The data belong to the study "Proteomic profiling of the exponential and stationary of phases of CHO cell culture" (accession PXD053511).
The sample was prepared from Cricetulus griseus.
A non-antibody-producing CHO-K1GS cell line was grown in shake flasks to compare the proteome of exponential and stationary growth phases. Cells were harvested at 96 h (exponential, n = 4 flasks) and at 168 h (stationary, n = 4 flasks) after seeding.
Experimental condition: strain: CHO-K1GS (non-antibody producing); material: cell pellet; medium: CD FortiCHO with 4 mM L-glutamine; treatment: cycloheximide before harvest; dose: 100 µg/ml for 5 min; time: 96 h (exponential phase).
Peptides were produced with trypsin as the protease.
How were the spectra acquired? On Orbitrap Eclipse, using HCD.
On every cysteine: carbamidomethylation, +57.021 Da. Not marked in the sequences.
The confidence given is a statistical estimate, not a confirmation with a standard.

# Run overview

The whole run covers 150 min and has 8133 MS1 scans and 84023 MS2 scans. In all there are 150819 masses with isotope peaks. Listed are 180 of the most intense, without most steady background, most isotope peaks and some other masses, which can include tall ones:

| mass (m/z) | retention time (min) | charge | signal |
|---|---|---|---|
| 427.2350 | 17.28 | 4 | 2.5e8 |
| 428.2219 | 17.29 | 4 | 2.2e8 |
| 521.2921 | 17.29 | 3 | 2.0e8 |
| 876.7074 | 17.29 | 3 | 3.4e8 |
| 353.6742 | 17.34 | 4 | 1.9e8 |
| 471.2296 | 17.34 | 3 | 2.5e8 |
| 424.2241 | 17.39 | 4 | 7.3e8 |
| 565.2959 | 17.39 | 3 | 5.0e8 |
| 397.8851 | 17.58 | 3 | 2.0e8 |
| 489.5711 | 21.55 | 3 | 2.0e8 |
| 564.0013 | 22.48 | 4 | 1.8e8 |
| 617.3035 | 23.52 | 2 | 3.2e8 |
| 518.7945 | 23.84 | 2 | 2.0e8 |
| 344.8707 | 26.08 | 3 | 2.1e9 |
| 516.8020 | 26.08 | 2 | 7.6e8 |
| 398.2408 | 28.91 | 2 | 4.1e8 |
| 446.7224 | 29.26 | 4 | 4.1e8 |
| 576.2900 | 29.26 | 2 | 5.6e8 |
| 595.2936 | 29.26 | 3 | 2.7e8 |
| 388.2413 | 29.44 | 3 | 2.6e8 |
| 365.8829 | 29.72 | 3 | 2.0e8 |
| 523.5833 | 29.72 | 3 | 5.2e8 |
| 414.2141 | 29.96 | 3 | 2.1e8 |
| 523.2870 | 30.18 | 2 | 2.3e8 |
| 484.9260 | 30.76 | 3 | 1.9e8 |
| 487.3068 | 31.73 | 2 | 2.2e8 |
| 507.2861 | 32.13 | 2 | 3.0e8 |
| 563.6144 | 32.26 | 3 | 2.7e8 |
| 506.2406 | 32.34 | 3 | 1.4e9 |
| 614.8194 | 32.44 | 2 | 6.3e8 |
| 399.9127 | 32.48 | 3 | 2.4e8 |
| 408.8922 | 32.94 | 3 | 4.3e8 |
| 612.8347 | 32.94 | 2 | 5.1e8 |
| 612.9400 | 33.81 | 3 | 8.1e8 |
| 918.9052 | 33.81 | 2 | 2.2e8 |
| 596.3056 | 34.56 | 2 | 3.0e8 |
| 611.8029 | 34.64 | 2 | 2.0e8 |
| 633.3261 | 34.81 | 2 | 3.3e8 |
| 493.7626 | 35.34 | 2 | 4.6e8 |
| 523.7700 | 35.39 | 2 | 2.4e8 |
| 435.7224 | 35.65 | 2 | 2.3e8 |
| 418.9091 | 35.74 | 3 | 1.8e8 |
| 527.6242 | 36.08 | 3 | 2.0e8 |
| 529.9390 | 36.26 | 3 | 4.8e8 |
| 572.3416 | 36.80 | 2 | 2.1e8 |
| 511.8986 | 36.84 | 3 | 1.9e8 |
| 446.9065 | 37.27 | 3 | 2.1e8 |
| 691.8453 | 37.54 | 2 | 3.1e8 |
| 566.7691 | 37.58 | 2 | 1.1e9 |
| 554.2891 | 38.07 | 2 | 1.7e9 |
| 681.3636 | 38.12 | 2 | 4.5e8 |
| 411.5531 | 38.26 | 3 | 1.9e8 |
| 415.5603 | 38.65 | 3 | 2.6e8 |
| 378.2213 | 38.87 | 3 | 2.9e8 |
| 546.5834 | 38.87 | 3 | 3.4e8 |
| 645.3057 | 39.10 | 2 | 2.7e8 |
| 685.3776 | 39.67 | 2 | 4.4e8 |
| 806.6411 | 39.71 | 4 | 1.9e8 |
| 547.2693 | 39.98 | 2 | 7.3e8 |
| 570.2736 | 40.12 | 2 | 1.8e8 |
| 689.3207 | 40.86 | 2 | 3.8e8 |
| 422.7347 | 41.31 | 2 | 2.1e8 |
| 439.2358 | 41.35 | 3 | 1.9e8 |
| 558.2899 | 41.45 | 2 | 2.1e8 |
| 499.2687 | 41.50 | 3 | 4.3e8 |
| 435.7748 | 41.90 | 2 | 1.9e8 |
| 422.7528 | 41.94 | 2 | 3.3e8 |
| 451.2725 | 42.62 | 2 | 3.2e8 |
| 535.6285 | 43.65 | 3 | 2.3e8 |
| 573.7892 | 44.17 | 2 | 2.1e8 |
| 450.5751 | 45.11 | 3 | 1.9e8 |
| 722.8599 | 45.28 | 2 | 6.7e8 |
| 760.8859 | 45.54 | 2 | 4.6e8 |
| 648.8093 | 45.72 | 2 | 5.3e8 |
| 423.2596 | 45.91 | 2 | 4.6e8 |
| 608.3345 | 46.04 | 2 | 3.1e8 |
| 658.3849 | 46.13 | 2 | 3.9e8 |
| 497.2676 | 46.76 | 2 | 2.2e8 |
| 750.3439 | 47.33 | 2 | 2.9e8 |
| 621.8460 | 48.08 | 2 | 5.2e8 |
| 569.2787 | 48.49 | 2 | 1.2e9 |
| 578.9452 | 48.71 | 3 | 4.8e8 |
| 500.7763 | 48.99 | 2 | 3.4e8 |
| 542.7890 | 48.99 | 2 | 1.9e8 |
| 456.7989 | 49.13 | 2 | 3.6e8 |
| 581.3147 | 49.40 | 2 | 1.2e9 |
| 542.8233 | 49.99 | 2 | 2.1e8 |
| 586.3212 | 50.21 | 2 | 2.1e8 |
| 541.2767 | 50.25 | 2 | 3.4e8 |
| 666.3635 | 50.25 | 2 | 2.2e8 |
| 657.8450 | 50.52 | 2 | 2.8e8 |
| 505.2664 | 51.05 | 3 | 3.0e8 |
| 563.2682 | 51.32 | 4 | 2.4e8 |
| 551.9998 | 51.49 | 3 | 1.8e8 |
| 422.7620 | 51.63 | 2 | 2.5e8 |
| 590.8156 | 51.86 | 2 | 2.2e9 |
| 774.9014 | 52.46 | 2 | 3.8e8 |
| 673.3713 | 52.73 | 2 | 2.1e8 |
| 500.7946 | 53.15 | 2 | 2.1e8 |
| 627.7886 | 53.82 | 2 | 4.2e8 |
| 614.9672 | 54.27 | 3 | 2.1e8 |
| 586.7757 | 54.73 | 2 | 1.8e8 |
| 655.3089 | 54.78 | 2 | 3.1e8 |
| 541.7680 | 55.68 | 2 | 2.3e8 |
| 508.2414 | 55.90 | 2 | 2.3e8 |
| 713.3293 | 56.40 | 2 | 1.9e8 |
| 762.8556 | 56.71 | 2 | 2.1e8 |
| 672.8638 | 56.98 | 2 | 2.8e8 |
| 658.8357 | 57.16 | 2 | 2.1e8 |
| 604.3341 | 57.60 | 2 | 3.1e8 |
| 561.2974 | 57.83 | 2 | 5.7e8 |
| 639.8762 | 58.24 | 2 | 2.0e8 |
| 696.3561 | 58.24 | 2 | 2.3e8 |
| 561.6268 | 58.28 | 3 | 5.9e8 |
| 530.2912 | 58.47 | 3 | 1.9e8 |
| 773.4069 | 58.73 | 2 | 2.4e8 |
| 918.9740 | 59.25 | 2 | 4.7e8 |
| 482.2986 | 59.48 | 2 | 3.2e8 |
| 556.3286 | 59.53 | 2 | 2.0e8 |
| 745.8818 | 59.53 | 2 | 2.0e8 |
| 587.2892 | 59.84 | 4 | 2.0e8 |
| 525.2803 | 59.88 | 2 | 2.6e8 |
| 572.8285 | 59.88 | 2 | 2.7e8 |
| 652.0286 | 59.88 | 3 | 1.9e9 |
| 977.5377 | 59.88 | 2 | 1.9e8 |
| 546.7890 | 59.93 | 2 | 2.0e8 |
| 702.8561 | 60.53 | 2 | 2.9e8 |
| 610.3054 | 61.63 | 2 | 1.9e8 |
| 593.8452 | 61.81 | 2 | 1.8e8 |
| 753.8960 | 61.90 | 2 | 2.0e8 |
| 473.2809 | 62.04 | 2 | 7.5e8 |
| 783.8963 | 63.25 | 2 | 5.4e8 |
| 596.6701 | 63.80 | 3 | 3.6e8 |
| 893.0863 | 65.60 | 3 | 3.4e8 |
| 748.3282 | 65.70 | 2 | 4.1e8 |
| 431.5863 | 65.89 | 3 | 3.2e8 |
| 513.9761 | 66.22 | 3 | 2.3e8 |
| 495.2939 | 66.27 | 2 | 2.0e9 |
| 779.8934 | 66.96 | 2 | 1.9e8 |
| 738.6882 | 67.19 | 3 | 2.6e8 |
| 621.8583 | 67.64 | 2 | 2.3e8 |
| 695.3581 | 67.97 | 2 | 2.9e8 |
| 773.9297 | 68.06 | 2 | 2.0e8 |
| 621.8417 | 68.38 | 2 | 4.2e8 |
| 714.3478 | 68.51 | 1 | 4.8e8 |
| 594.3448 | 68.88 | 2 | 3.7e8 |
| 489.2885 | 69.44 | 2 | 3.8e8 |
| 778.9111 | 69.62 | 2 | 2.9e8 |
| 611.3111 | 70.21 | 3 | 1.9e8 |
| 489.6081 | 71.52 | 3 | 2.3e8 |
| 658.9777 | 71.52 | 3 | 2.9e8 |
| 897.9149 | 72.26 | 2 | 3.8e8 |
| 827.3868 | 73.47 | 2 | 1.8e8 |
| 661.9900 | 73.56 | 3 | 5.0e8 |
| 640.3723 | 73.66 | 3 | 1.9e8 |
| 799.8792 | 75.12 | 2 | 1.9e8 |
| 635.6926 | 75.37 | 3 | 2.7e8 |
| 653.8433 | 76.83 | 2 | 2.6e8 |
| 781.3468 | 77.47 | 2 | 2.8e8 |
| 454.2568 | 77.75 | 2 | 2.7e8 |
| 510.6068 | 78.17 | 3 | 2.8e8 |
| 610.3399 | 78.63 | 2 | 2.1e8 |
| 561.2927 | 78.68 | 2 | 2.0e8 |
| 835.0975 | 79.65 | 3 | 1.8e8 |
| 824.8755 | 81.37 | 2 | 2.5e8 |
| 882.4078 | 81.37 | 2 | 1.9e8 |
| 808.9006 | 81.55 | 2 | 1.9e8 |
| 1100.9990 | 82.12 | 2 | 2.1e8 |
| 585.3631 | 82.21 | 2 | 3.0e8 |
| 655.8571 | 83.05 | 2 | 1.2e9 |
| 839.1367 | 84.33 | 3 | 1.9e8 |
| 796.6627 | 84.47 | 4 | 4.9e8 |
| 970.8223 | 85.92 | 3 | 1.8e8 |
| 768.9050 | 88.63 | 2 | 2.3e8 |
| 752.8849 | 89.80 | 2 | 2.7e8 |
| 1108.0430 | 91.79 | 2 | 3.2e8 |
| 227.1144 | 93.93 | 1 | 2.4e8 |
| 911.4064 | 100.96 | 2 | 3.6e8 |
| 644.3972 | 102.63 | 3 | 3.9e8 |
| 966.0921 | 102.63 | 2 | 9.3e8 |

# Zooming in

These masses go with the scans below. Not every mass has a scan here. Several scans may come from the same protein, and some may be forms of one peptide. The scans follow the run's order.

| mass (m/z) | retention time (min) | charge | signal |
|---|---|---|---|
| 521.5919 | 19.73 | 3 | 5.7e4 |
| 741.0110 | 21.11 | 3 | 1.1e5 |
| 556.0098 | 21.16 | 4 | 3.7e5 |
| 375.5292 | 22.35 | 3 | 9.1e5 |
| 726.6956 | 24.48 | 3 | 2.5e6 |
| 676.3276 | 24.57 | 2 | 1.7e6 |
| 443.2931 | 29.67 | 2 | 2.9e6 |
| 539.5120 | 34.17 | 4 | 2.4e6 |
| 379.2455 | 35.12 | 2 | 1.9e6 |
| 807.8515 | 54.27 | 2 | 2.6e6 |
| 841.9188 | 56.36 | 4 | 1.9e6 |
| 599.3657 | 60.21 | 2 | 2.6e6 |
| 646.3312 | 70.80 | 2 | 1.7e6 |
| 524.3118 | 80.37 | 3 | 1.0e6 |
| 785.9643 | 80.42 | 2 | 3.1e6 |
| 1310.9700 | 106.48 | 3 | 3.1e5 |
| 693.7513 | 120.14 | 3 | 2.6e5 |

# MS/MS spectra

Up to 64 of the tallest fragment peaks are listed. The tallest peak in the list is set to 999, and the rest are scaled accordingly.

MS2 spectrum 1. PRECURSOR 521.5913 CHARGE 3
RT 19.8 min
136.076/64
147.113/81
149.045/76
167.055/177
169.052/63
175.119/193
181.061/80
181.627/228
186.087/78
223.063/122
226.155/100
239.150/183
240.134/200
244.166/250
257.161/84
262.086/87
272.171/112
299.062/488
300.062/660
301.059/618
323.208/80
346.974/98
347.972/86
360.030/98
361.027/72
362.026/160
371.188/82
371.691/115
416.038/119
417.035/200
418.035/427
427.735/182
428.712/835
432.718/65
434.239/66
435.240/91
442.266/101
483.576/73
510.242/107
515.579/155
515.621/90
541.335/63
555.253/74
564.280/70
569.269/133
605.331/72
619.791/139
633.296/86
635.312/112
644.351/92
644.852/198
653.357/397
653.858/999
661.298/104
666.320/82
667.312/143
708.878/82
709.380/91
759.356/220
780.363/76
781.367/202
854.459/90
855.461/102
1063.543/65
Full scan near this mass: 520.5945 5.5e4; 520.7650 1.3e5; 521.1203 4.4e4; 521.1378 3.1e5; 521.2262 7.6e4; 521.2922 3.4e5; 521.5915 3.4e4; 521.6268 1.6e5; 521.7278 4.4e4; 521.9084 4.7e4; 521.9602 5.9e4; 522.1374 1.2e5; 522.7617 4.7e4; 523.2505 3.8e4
Sequence: NPLTSADEHNIHSK (confidence 90%)
Peak assignments: y1 at 147.11 | y7++ at 432.72 | y13+++ at 483.58 | prec-H2O+++ at 515.58 | y10++ at 569.27 | y11++ at 619.79

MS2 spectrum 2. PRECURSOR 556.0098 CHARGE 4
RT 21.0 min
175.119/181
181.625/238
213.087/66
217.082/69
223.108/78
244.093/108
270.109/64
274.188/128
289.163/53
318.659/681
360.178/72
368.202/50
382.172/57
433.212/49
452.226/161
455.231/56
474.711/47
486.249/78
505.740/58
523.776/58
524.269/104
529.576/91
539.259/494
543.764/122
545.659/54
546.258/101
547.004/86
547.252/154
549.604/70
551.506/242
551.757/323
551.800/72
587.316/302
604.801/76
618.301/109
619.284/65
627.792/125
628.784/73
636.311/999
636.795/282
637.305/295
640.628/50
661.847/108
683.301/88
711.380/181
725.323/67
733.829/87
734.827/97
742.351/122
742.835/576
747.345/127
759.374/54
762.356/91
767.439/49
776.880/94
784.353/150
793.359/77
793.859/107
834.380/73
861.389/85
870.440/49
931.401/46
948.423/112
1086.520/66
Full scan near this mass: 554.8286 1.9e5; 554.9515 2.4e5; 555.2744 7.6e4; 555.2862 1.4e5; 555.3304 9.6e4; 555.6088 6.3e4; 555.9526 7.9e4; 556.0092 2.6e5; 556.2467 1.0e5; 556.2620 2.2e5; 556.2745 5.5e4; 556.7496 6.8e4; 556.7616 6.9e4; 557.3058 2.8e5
Sequence: LREDNNKTDEGPDTPSYNR (confidence 99%)
Peak assignments: y1 at 175.12 | internal PD at 213.09 | internal TD at 217.08 | internal GPD at 270.11 | y2 at 289.16 | y5++ at 318.66 | y6-H2O++ at 360.18 | y3 at 452.23 | b8++ at 486.25 | y4 at 539.26 | b9++ at 543.76 | prec-H2O++++ at 551.51 | prec-NH3++++ at 551.76 | y5-H2O at 618.30 | y5-NH3 at 619.28 | b11-H2O++ at 627.79 | y5 at 636.31 | b11++ at 636.80 | b6-NH3 at 725.32 | b13-H2O++ at 733.83 | b6 at 742.35 | b13++ at 742.84 | b14-H2O++ at 784.35 | b14++ at 793.36 | b14++ M+1 at 793.86 | y7-H2O at 834.38 | b7 at 870.44 | b9 at 1086.52

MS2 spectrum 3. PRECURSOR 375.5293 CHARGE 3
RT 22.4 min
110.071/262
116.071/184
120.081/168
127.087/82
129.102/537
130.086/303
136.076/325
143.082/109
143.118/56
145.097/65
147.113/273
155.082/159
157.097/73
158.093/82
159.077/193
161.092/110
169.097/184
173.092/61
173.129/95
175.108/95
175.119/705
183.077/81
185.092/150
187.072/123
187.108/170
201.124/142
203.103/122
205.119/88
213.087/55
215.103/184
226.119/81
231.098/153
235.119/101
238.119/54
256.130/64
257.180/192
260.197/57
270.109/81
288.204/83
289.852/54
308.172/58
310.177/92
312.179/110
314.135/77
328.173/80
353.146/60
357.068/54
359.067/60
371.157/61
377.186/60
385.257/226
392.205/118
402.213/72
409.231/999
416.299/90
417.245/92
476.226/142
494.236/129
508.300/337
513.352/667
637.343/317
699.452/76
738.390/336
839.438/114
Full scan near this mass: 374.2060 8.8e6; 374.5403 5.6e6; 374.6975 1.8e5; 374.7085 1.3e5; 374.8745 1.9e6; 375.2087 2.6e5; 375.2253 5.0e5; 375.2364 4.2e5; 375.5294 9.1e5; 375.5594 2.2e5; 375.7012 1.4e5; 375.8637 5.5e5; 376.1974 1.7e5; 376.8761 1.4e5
Sequence: VDATTEVPHR (confidence 99%)
Peak assignments: H immonium at 110.07 | y1-NH3 at 158.09 | y1 at 175.12 | a2 at 187.11 | y3++ at 205.12 | b2 at 215.10 | y2 at 312.18 | y3-NH3 at 392.21 | y3 at 409.23 | y4 at 508.30 | y5 at 637.34 | y6 at 738.39 | y7 at 839.44

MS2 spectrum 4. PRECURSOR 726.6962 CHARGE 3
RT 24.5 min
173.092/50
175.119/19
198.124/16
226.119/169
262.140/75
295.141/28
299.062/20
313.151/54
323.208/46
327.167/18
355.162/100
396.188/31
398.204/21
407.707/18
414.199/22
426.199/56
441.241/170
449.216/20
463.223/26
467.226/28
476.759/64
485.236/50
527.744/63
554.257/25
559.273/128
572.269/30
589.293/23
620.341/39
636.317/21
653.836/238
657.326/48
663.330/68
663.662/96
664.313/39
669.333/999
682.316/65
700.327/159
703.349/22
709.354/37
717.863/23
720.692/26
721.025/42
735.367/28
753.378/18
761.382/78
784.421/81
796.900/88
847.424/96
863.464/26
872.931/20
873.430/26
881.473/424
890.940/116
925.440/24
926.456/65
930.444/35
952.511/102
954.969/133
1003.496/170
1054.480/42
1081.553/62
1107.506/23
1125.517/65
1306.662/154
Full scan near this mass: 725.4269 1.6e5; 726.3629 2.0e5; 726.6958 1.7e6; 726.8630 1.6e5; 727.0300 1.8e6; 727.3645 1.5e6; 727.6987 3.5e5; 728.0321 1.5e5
Sequence: ATPGASTASQPQEAPPKPAEDK (confidence 99%)
Peak assignments: b2 at 173.09 | internal QP-CO at 198.12 | internal QP at 226.12 | y2 at 262.14 | internal SQP-H2O at 295.14 | internal SQP at 313.15 | internal PPK at 323.21 | b4 at 327.17 | internal PQE at 355.16 | b5 at 398.20 | internal PGAST at 414.20 | internal PQEA at 426.20 | y8++ at 441.24 | b6-H2O at 467.23 | y9++ at 476.76 | b6 at 485.24 | y5 at 559.27 | internal PPKPAE at 620.34 | y12++ at 653.84 | b8 at 657.33 | y20+++ at 669.33 | y13-NH3++ at 709.35 | y13++ at 717.86 | prec-H2O+++ at 720.69 | prec-NH3+++ at 721.03 | y14++ at 761.38 | y7 at 784.42 | y15++ at 796.90 | y16++ at 847.42 | y8-H2O at 863.46 | y8 at 881.47 | y17++ at 890.94 | y18++ at 926.46 | y9 at 952.51 | y19++ at 954.97 | y20++ at 1003.50 | y10 at 1081.55 | y12 at 1306.66

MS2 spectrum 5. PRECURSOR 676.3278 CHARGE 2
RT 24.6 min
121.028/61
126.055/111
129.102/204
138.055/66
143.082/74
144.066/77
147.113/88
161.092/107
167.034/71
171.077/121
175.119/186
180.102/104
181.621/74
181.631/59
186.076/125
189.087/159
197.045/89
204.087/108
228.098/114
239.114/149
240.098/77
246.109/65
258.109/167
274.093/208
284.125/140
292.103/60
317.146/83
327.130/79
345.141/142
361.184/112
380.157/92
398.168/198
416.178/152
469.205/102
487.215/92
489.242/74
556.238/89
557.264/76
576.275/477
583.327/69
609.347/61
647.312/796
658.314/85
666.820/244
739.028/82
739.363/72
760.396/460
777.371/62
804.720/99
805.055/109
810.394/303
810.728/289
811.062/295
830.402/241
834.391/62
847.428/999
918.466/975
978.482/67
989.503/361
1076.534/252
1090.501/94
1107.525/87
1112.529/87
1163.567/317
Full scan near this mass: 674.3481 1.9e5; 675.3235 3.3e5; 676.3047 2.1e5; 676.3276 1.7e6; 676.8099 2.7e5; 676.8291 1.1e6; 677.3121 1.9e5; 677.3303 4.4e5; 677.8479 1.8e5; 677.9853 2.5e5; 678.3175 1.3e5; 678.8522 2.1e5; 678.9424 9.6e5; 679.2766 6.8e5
Sequence: STSSAASLASQGER (confidence 99%)
Peak assignments: internal AA at 143.08 | a2 at 161.09 | b2-H2O at 171.08 | y1 at 175.12 | b2 at 189.09 | internal SSA-H2O at 228.10 | internal SSA at 246.11 | b3-H2O at 258.11 | internal SSAA at 317.15 | b4-H2O at 345.14 | y3 at 361.18 | b5-H2O at 416.18 | b6-H2O at 487.22 | y4 at 489.24 | y5 at 576.28 | y6 at 647.31 | y7 at 760.40 | y8-NH3 at 830.40 | y8 at 847.43 | y9 at 918.47 | y10 at 989.50 | y11 at 1076.53 | y12 at 1163.57

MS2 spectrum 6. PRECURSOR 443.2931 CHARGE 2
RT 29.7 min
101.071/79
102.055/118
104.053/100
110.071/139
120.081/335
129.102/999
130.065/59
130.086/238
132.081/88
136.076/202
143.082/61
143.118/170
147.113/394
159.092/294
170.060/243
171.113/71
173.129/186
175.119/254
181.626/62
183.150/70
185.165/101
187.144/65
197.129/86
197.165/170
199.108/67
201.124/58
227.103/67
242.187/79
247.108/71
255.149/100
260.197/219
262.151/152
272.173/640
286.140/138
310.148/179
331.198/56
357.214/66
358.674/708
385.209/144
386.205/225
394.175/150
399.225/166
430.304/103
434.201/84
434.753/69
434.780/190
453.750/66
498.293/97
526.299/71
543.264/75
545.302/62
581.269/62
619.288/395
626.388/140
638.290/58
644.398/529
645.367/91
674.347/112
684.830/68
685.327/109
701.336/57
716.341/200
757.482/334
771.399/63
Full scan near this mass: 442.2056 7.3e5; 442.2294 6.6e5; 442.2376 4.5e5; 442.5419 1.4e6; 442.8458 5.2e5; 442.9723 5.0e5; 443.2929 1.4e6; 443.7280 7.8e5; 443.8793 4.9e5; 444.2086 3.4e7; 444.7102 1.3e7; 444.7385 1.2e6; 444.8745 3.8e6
Sequence: KIVDAVIK (confidence 99%)
Peak assignments: y1-H2O at 129.10 | y1-NH3 at 130.09 | y1 at 147.11 | b2 at 242.19 | y2 at 260.20 | internal VDA at 286.14 | internal VDAV at 385.21 | internal IVDA at 399.23 | y4 at 430.30 | prec-NH3++ at 434.78 | b6 at 626.39 | y6 at 644.40 | y7 at 757.48

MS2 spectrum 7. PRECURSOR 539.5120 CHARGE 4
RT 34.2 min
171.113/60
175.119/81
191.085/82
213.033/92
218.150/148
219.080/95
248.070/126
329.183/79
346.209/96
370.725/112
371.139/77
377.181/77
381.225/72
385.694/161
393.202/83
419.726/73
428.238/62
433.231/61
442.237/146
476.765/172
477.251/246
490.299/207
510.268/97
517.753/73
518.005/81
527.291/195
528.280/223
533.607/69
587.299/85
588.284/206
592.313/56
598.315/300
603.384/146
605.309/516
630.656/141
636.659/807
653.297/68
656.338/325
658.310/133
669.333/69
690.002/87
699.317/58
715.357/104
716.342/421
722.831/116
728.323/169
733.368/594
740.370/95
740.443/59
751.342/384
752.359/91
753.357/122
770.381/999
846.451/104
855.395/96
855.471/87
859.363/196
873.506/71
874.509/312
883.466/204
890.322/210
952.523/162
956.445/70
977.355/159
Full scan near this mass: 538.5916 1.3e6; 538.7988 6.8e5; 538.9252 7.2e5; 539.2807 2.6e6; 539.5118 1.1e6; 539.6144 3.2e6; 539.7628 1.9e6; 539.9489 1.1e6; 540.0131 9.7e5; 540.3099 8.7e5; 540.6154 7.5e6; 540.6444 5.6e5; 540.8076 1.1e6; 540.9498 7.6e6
Sequence: SCDSRPQAAETPDHLTITR (confidence 99%)
Peak assignments: y1 at 175.12 | b2 at 248.07 | y6++ at 370.73 | y7-NH3++ at 419.73 | y7++ at 428.24 | y12+++ at 442.24 | y8++ at 476.77 | y4 at 490.30 | y18++++ at 517.75 | y18++++ M+1 at 518.01 | y9++ at 527.29 | y16+++ at 598.32 | y5 at 603.38 | y17+++ at 636.66 | y18+++ at 690.00 | y6 at 740.44 | y7 at 855.47 | y8 at 952.52
Likely interfering peptide: ERLEQNLQQMQAK/3 at m/z 539.28, with y2 at 218.15 | y3 at 346.21 | y4 at 477.25 | b4 at 528.28 | y5 at 605.31 | b5 at 656.34 | y6 at 733.37 | b6 at 770.38 | y7 at 846.45 | b7 at 883.47

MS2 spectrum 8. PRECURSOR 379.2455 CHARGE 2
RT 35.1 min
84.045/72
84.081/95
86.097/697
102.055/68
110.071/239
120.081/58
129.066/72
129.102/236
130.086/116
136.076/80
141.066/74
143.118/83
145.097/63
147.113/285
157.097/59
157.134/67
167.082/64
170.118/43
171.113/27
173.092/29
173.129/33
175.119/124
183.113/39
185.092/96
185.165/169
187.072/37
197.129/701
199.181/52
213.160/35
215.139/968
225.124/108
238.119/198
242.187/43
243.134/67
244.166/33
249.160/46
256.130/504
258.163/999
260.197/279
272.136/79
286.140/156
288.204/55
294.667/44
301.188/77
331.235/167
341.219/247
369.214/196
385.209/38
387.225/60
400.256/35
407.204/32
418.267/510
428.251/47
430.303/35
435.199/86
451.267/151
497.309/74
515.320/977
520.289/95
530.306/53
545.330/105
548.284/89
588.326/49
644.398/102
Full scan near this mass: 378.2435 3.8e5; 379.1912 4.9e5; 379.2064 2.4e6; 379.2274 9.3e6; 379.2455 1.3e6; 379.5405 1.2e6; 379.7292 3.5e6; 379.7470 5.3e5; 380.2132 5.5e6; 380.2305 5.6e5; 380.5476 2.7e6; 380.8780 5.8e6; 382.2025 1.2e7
Relative to scan 6, this peptide measures about 128.10 Da lighter. The peaks in common include scan 6's y1, y2, y4 and y6.
Sequence: IVDAVIK (confidence 70%) / IGDVLLK (confidence 15%) / IDVVAIK (confidence 10%)
Peak assignments (best match): K-NH3 immonium at 84.08 | L/I immonium at 86.10 | y1-H2O at 129.10 | y1-NH3 at 130.09 | y1 at 147.11 | a2 at 185.17 | b2 at 213.16 | y2-H2O at 242.19 | y2 at 260.20 | y4 at 430.30 | y5 at 545.33 | y6 at 644.40
Likely interfering peptide: RDYLHYIR/3 at m/z 379.21, with y1 at 175.12 | b2 at 272.14 | y2 at 288.20 | b3 at 435.20 | y3 at 451.27 | b4 at 548.28 | y4 at 588.33

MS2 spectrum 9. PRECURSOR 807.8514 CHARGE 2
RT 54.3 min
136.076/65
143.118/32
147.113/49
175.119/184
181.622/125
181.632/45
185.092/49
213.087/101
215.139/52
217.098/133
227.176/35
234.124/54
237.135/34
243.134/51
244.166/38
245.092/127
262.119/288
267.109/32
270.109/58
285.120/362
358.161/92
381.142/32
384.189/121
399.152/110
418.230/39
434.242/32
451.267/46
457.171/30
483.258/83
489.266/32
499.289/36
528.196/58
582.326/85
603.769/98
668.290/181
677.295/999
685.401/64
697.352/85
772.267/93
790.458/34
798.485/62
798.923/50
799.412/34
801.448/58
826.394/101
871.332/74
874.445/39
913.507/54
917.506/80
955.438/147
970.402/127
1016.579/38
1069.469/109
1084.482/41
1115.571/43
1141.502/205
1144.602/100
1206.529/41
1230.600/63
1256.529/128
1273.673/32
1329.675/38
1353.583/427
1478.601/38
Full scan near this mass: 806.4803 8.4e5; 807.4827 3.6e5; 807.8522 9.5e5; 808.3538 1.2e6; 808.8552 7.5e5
Sequence: FNPDGEEEDVVVHE (confidence 99%)
Peak assignments: internal PD-CO at 185.09 | internal PD at 213.09 | a2 at 234.12 | internal VH at 237.14 | b2-NH3 at 245.09 | b2 at 262.12 | y2-H2O at 267.11 | internal PDG at 270.11 | y2 at 285.12 | y3 at 384.19 | internal PDGE at 399.15 | b4-NH3 at 457.17 | y4 at 483.26 | internal PDGEE at 528.20 | y5 at 582.33 | y12-H2O++ at 668.29 | y12++ at 677.30 | y6 at 697.35 | y7 at 826.39 | y8 at 955.44 | y9 at 1084.48 | y10 at 1141.50 | y11 at 1256.53 | y12 at 1353.58

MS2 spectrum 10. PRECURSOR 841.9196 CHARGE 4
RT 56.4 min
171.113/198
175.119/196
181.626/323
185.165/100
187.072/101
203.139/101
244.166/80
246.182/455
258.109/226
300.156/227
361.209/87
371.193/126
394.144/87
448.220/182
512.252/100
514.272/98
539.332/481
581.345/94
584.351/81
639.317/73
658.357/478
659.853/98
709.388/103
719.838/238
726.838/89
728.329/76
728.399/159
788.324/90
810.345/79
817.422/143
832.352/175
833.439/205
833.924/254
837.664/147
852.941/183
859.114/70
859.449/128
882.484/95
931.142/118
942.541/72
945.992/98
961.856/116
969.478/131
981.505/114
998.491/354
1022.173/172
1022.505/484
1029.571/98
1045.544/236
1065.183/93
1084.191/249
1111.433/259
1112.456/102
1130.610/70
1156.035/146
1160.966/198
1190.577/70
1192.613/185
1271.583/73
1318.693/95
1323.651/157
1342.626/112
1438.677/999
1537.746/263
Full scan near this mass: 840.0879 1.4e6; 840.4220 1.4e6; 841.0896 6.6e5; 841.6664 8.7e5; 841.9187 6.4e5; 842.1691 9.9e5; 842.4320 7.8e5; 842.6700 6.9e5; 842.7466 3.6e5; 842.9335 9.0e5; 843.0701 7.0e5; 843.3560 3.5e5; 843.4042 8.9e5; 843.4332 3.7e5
Sequence: LGEASDSELADADKASVASEVSTTSSTSKPPIGR at M+1 (confidence 99%)
Peak assignments: b2 at 171.11 | y1 at 175.12 | internal GEA at 258.11 | b3 at 300.16 | b4 at 371.19 | y5 at 539.33 | y13++ at 659.85 | y14++ at 709.39 | b15-H2O++ at 728.33 | y16++ at 817.42 | y17++ at 852.94 | y26+++ at 859.11 | y26+++ M+1 at 859.45 | y28+++ at 931.14 | y9 at 942.54 | y19++ at 945.99 | y29+++ at 969.48 | y20++ at 981.51 | y30+++ at 998.49 | y31+++ at 1022.17 | y31+++ M+1 at 1022.51 | y10 at 1029.57 | y32+++ at 1065.18 | y33+++ at 1084.19 | y11 at 1130.61 | y13 at 1318.69

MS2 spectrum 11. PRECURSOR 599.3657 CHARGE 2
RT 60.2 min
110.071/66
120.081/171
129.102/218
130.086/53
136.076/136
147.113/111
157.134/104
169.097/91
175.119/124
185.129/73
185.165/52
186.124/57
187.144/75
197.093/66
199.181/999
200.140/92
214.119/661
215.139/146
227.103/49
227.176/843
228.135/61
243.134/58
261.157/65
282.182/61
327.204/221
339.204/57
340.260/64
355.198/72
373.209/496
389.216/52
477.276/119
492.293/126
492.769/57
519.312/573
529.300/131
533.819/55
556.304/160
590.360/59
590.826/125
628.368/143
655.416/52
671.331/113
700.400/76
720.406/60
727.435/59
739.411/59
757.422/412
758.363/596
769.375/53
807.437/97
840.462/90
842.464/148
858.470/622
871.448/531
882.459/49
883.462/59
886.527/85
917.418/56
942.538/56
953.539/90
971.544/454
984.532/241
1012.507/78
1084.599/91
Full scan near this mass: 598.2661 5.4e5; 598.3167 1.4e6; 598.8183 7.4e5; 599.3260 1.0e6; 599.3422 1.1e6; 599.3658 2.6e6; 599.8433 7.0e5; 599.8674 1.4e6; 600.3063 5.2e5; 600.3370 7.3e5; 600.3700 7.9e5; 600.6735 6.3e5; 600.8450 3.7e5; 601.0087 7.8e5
Sequence: LLLTGTPLQNK (confidence 50%) / ILLTGTPLQNK (confidence 50%)
Peak assignments (best match): y1-H2O at 129.10 | y1-NH3 at 130.09 | y1 at 147.11 | a2 at 199.18 | b2 at 227.18 | y2 at 261.16 | internal PLQ at 339.20 | b3 at 340.26 | internal LTGT at 373.21 | y3 at 389.22 | y9-H2O++ at 477.28 | y10-H2O++ at 533.82 | prec-H2O++ at 590.36 | y6 at 700.40 | y7-H2O at 739.41 | y7 at 757.42 | y8-H2O at 840.46 | y8 at 858.47 | y9-H2O at 953.54

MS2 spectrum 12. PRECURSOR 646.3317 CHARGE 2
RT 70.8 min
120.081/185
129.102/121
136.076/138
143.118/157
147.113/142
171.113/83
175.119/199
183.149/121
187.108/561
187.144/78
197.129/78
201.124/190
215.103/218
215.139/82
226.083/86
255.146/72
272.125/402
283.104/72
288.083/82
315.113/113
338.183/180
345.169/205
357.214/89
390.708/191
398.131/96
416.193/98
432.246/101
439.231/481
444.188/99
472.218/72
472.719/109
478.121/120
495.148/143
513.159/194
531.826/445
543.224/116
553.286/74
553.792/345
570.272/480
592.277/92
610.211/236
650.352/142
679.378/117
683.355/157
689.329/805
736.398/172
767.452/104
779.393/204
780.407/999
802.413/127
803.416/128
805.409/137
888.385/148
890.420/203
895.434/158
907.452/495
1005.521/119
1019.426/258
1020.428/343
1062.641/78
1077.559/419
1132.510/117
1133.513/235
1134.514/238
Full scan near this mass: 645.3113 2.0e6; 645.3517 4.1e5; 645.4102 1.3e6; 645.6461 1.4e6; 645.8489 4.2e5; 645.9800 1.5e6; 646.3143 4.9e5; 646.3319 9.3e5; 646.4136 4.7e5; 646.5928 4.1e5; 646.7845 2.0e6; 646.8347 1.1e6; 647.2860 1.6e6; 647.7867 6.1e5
Sequence: DVGIQEFNLEK (confidence 99%)
Peak assignments: F immonium at 120.08 | y1-H2O at 129.10 | y1 at 147.11 | a2 at 187.11 | b2 at 215.10 | b3 at 272.13 | y5 at 650.35 | y6 at 779.39 | y7-NH3 at 890.42 | y7 at 907.45 | y9 at 1077.56

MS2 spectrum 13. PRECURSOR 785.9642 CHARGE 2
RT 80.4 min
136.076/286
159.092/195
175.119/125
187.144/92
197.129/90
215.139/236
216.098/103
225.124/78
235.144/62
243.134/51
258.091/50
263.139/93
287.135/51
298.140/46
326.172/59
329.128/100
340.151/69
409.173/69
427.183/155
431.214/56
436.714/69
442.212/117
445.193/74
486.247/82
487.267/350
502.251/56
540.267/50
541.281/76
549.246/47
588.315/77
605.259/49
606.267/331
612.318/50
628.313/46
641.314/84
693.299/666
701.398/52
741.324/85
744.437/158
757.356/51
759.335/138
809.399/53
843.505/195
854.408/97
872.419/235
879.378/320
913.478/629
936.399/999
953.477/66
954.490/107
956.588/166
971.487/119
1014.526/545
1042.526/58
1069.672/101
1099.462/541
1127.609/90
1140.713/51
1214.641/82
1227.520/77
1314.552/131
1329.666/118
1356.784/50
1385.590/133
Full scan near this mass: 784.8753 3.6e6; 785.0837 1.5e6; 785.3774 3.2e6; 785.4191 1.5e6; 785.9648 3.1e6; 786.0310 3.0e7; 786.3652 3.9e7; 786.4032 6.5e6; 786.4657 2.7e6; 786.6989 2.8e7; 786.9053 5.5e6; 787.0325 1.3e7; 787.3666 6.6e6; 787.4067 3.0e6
Sequence: ITSEALLVTQQLVR (confidence 90%)
Peak assignments: y1 at 175.12 | a2 at 187.14 | b2-H2O at 197.13 | b2 at 215.14 | b4 at 431.21 | b5 at 502.25 | y6 at 744.44 | y7 at 843.51 | y8 at 956.59 | y9 at 1069.67 | y10 at 1140.71 | y12 at 1356.78
Likely interfering peptide: LTESPCALVASQYGWSGNMER/3 at m/z 786.03, with y4 at 549.25 | y5 at 606.27 | y6 at 693.30 | b7 at 759.34 | b8 at 872.42 | y7 at 879.38 | y8 at 936.40 | b9 at 971.49 | b10 at 1042.53 | y9 at 1099.46 | y10 at 1227.52 | y11 at 1314.55 | y12 at 1385.59

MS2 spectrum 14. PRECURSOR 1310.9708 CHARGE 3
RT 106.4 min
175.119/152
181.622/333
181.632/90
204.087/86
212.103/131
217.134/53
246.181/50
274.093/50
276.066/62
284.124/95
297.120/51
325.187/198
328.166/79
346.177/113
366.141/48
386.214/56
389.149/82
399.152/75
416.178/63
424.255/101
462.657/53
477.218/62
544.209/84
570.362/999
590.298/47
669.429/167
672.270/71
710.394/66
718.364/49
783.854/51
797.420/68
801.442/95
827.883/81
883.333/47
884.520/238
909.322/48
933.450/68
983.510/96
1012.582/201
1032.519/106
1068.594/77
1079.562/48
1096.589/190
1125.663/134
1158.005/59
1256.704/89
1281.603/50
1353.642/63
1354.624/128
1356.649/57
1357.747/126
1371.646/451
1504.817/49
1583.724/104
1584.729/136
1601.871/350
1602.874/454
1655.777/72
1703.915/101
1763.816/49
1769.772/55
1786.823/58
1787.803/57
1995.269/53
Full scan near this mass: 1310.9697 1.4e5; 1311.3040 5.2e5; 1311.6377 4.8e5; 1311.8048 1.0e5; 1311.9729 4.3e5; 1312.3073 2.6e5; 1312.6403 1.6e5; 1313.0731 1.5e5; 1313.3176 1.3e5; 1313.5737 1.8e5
Sequence: QTRPVQSWLCDPDAMEQGETPFTMLQSQVPNIVK (confidence 99%)
Peak assignments: b2-H2O at 212.10 | y2 at 246.18 | internal CD at 276.07 | internal PDA at 284.12 | internal PVQ at 325.19 | internal TPF-H2O at 328.17 | internal TPF at 346.18 | b3 at 386.21 | internal LCD at 389.15 | internal DPDA at 399.15 | internal QGET at 416.18 | internal VPNI at 424.26 | internal PFTM at 477.22 | internal PDAME at 544.21 | y5 at 570.36 | internal PFTML at 590.30 | y6 at 669.43 | internal PDAMEQ at 672.27 | b6 at 710.39 | internal PFTMLQ at 718.36 | b13-NH3++ at 783.85 | b7 at 797.42 | y14++ at 801.44 | b14++ at 827.88 | y8 at 884.52 | b8 at 983.51 | y9 at 1012.58 | a9 at 1068.59 | b9-NH3 at 1079.56 | b9 at 1096.59 | y10 at 1125.66 | y11 at 1256.70 | b11-H2O at 1353.64 | b11-NH3 at 1354.62 | y12 at 1357.75 | b11 at 1371.65 | y13 at 1504.82 | b13 at 1583.72 | b13 M+1 at 1584.73 | y14 at 1601.87 | y14 M+1 at 1602.87 | b31++ at 1786.82

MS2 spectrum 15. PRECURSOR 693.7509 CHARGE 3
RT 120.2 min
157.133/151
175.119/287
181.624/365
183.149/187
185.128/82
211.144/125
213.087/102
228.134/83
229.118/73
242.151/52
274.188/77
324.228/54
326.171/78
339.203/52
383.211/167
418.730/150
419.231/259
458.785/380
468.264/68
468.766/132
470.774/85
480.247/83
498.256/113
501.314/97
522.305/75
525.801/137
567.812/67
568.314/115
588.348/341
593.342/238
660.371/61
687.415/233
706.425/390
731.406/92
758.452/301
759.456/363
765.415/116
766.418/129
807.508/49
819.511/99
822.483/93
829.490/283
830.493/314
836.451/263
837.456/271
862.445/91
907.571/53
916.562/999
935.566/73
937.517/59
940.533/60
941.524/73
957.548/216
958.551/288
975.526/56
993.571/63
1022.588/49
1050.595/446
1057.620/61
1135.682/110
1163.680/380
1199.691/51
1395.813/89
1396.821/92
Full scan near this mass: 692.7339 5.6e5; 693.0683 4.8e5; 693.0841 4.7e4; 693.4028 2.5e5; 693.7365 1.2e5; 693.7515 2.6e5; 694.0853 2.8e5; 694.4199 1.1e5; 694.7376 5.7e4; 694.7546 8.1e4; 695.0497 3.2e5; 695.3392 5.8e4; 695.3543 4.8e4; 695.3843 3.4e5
Sequence: IDLRPVLGEGLPILASFLR (confidence 99%)
Peak assignments: y1 at 175.12 | b2 at 229.12 | internal LPI at 324.23 | b6-NH3++ at 339.20 | internal LASF at 419.23 | y8++ at 458.79 | y4 at 522.31 | b10++ at 525.80 | y5 at 593.34 | b13++ at 687.42 | y6 at 706.43 | b7 at 807.51 | y7 at 819.51 | y8 at 916.56 | b9 at 993.57 | b10 at 1050.60 | a11 at 1135.68 | b11 at 1163.68

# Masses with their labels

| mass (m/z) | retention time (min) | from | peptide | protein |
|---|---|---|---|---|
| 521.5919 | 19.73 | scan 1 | NPLTSADEHNIHSK | Centrosomal protein of 170 kDa (G3H6L8) |
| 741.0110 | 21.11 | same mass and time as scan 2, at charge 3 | LREDNNKTDEGPDTPSYNR | Centrosomal protein of 170 kDa (G3H6L8) |
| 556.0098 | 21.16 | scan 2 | LREDNNKTDEGPDTPSYNR | Centrosomal protein of 170 kDa (G3H6L8) |
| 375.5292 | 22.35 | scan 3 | VDATTEVPHR | Centrosomal protein of 170 kDa (G3H6L8) |
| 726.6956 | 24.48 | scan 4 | ATPGASTASQPQEAPPKPAEDK | Clptm1 |
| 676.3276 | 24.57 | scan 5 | STSSAASLASQGER | Centrosomal protein of 170 kDa (G3H6L8) |
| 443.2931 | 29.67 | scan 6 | KIVDAVIK | Smarca4 |
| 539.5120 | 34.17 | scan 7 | SCDSRPQAAETPDHLTITR | Centrosomal protein of 170 kDa (G3H6L8) |
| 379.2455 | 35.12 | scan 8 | IVDAVIK (uncertain) | Smarca4, if the peptide is right |
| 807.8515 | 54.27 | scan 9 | FNPDGEEEDVVVHE | Centrosomal protein of 170 kDa (G3H6L8) |
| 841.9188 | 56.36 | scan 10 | LGEASDSELADADKASVASEVSTTSSTSKPPIGR at M+1 | Centrosomal protein of 170 kDa (G3H6L8) |
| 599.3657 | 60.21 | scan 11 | LLLTGTPLQNK (I or L uncertain) | Smarca4 |
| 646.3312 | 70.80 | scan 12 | DVGIQEFNLEK | Fsaf1 |
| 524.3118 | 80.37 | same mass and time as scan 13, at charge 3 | ITSEALLVTQQLVR | Cand1 |
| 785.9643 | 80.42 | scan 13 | ITSEALLVTQQLVR | Cand1 |
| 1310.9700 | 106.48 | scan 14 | QTRPVQSWLCDPDAMEQGETPFTMLQSQVPNIVK | Cand1 |
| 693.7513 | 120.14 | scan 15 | IDLRPVLGEGLPILASFLR | Cand1 |

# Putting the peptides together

- Scans 1, 2, 3, 5, 7, 9 and 10: 7 peptides of Centrosomal protein of 170 kDa (I79_005983, G3H6L8). These scans cover residues 143-152, 684-697, 963-981, 1108-1121, 1162-1195, 1438-1456 and 1625-1638 of its 1638 residues.
- Scans 6 and 11: 2 peptides of Transcription activator BRG1 isoform X5 (Smarca4, A0A9J7FUH4). These scans cover residues 907-917 and 1434-1441 of its 1617 residues. Scan 8 may belong here too.
- Scans 13, 14 and 15: 3 peptides of Cullin-associated NEDD8-dissociated protein 1 isoform X2 (Cand1, A0A9J7F529). These scans cover residues 404-437, 535-548 and 642-660 of its 1230 residues.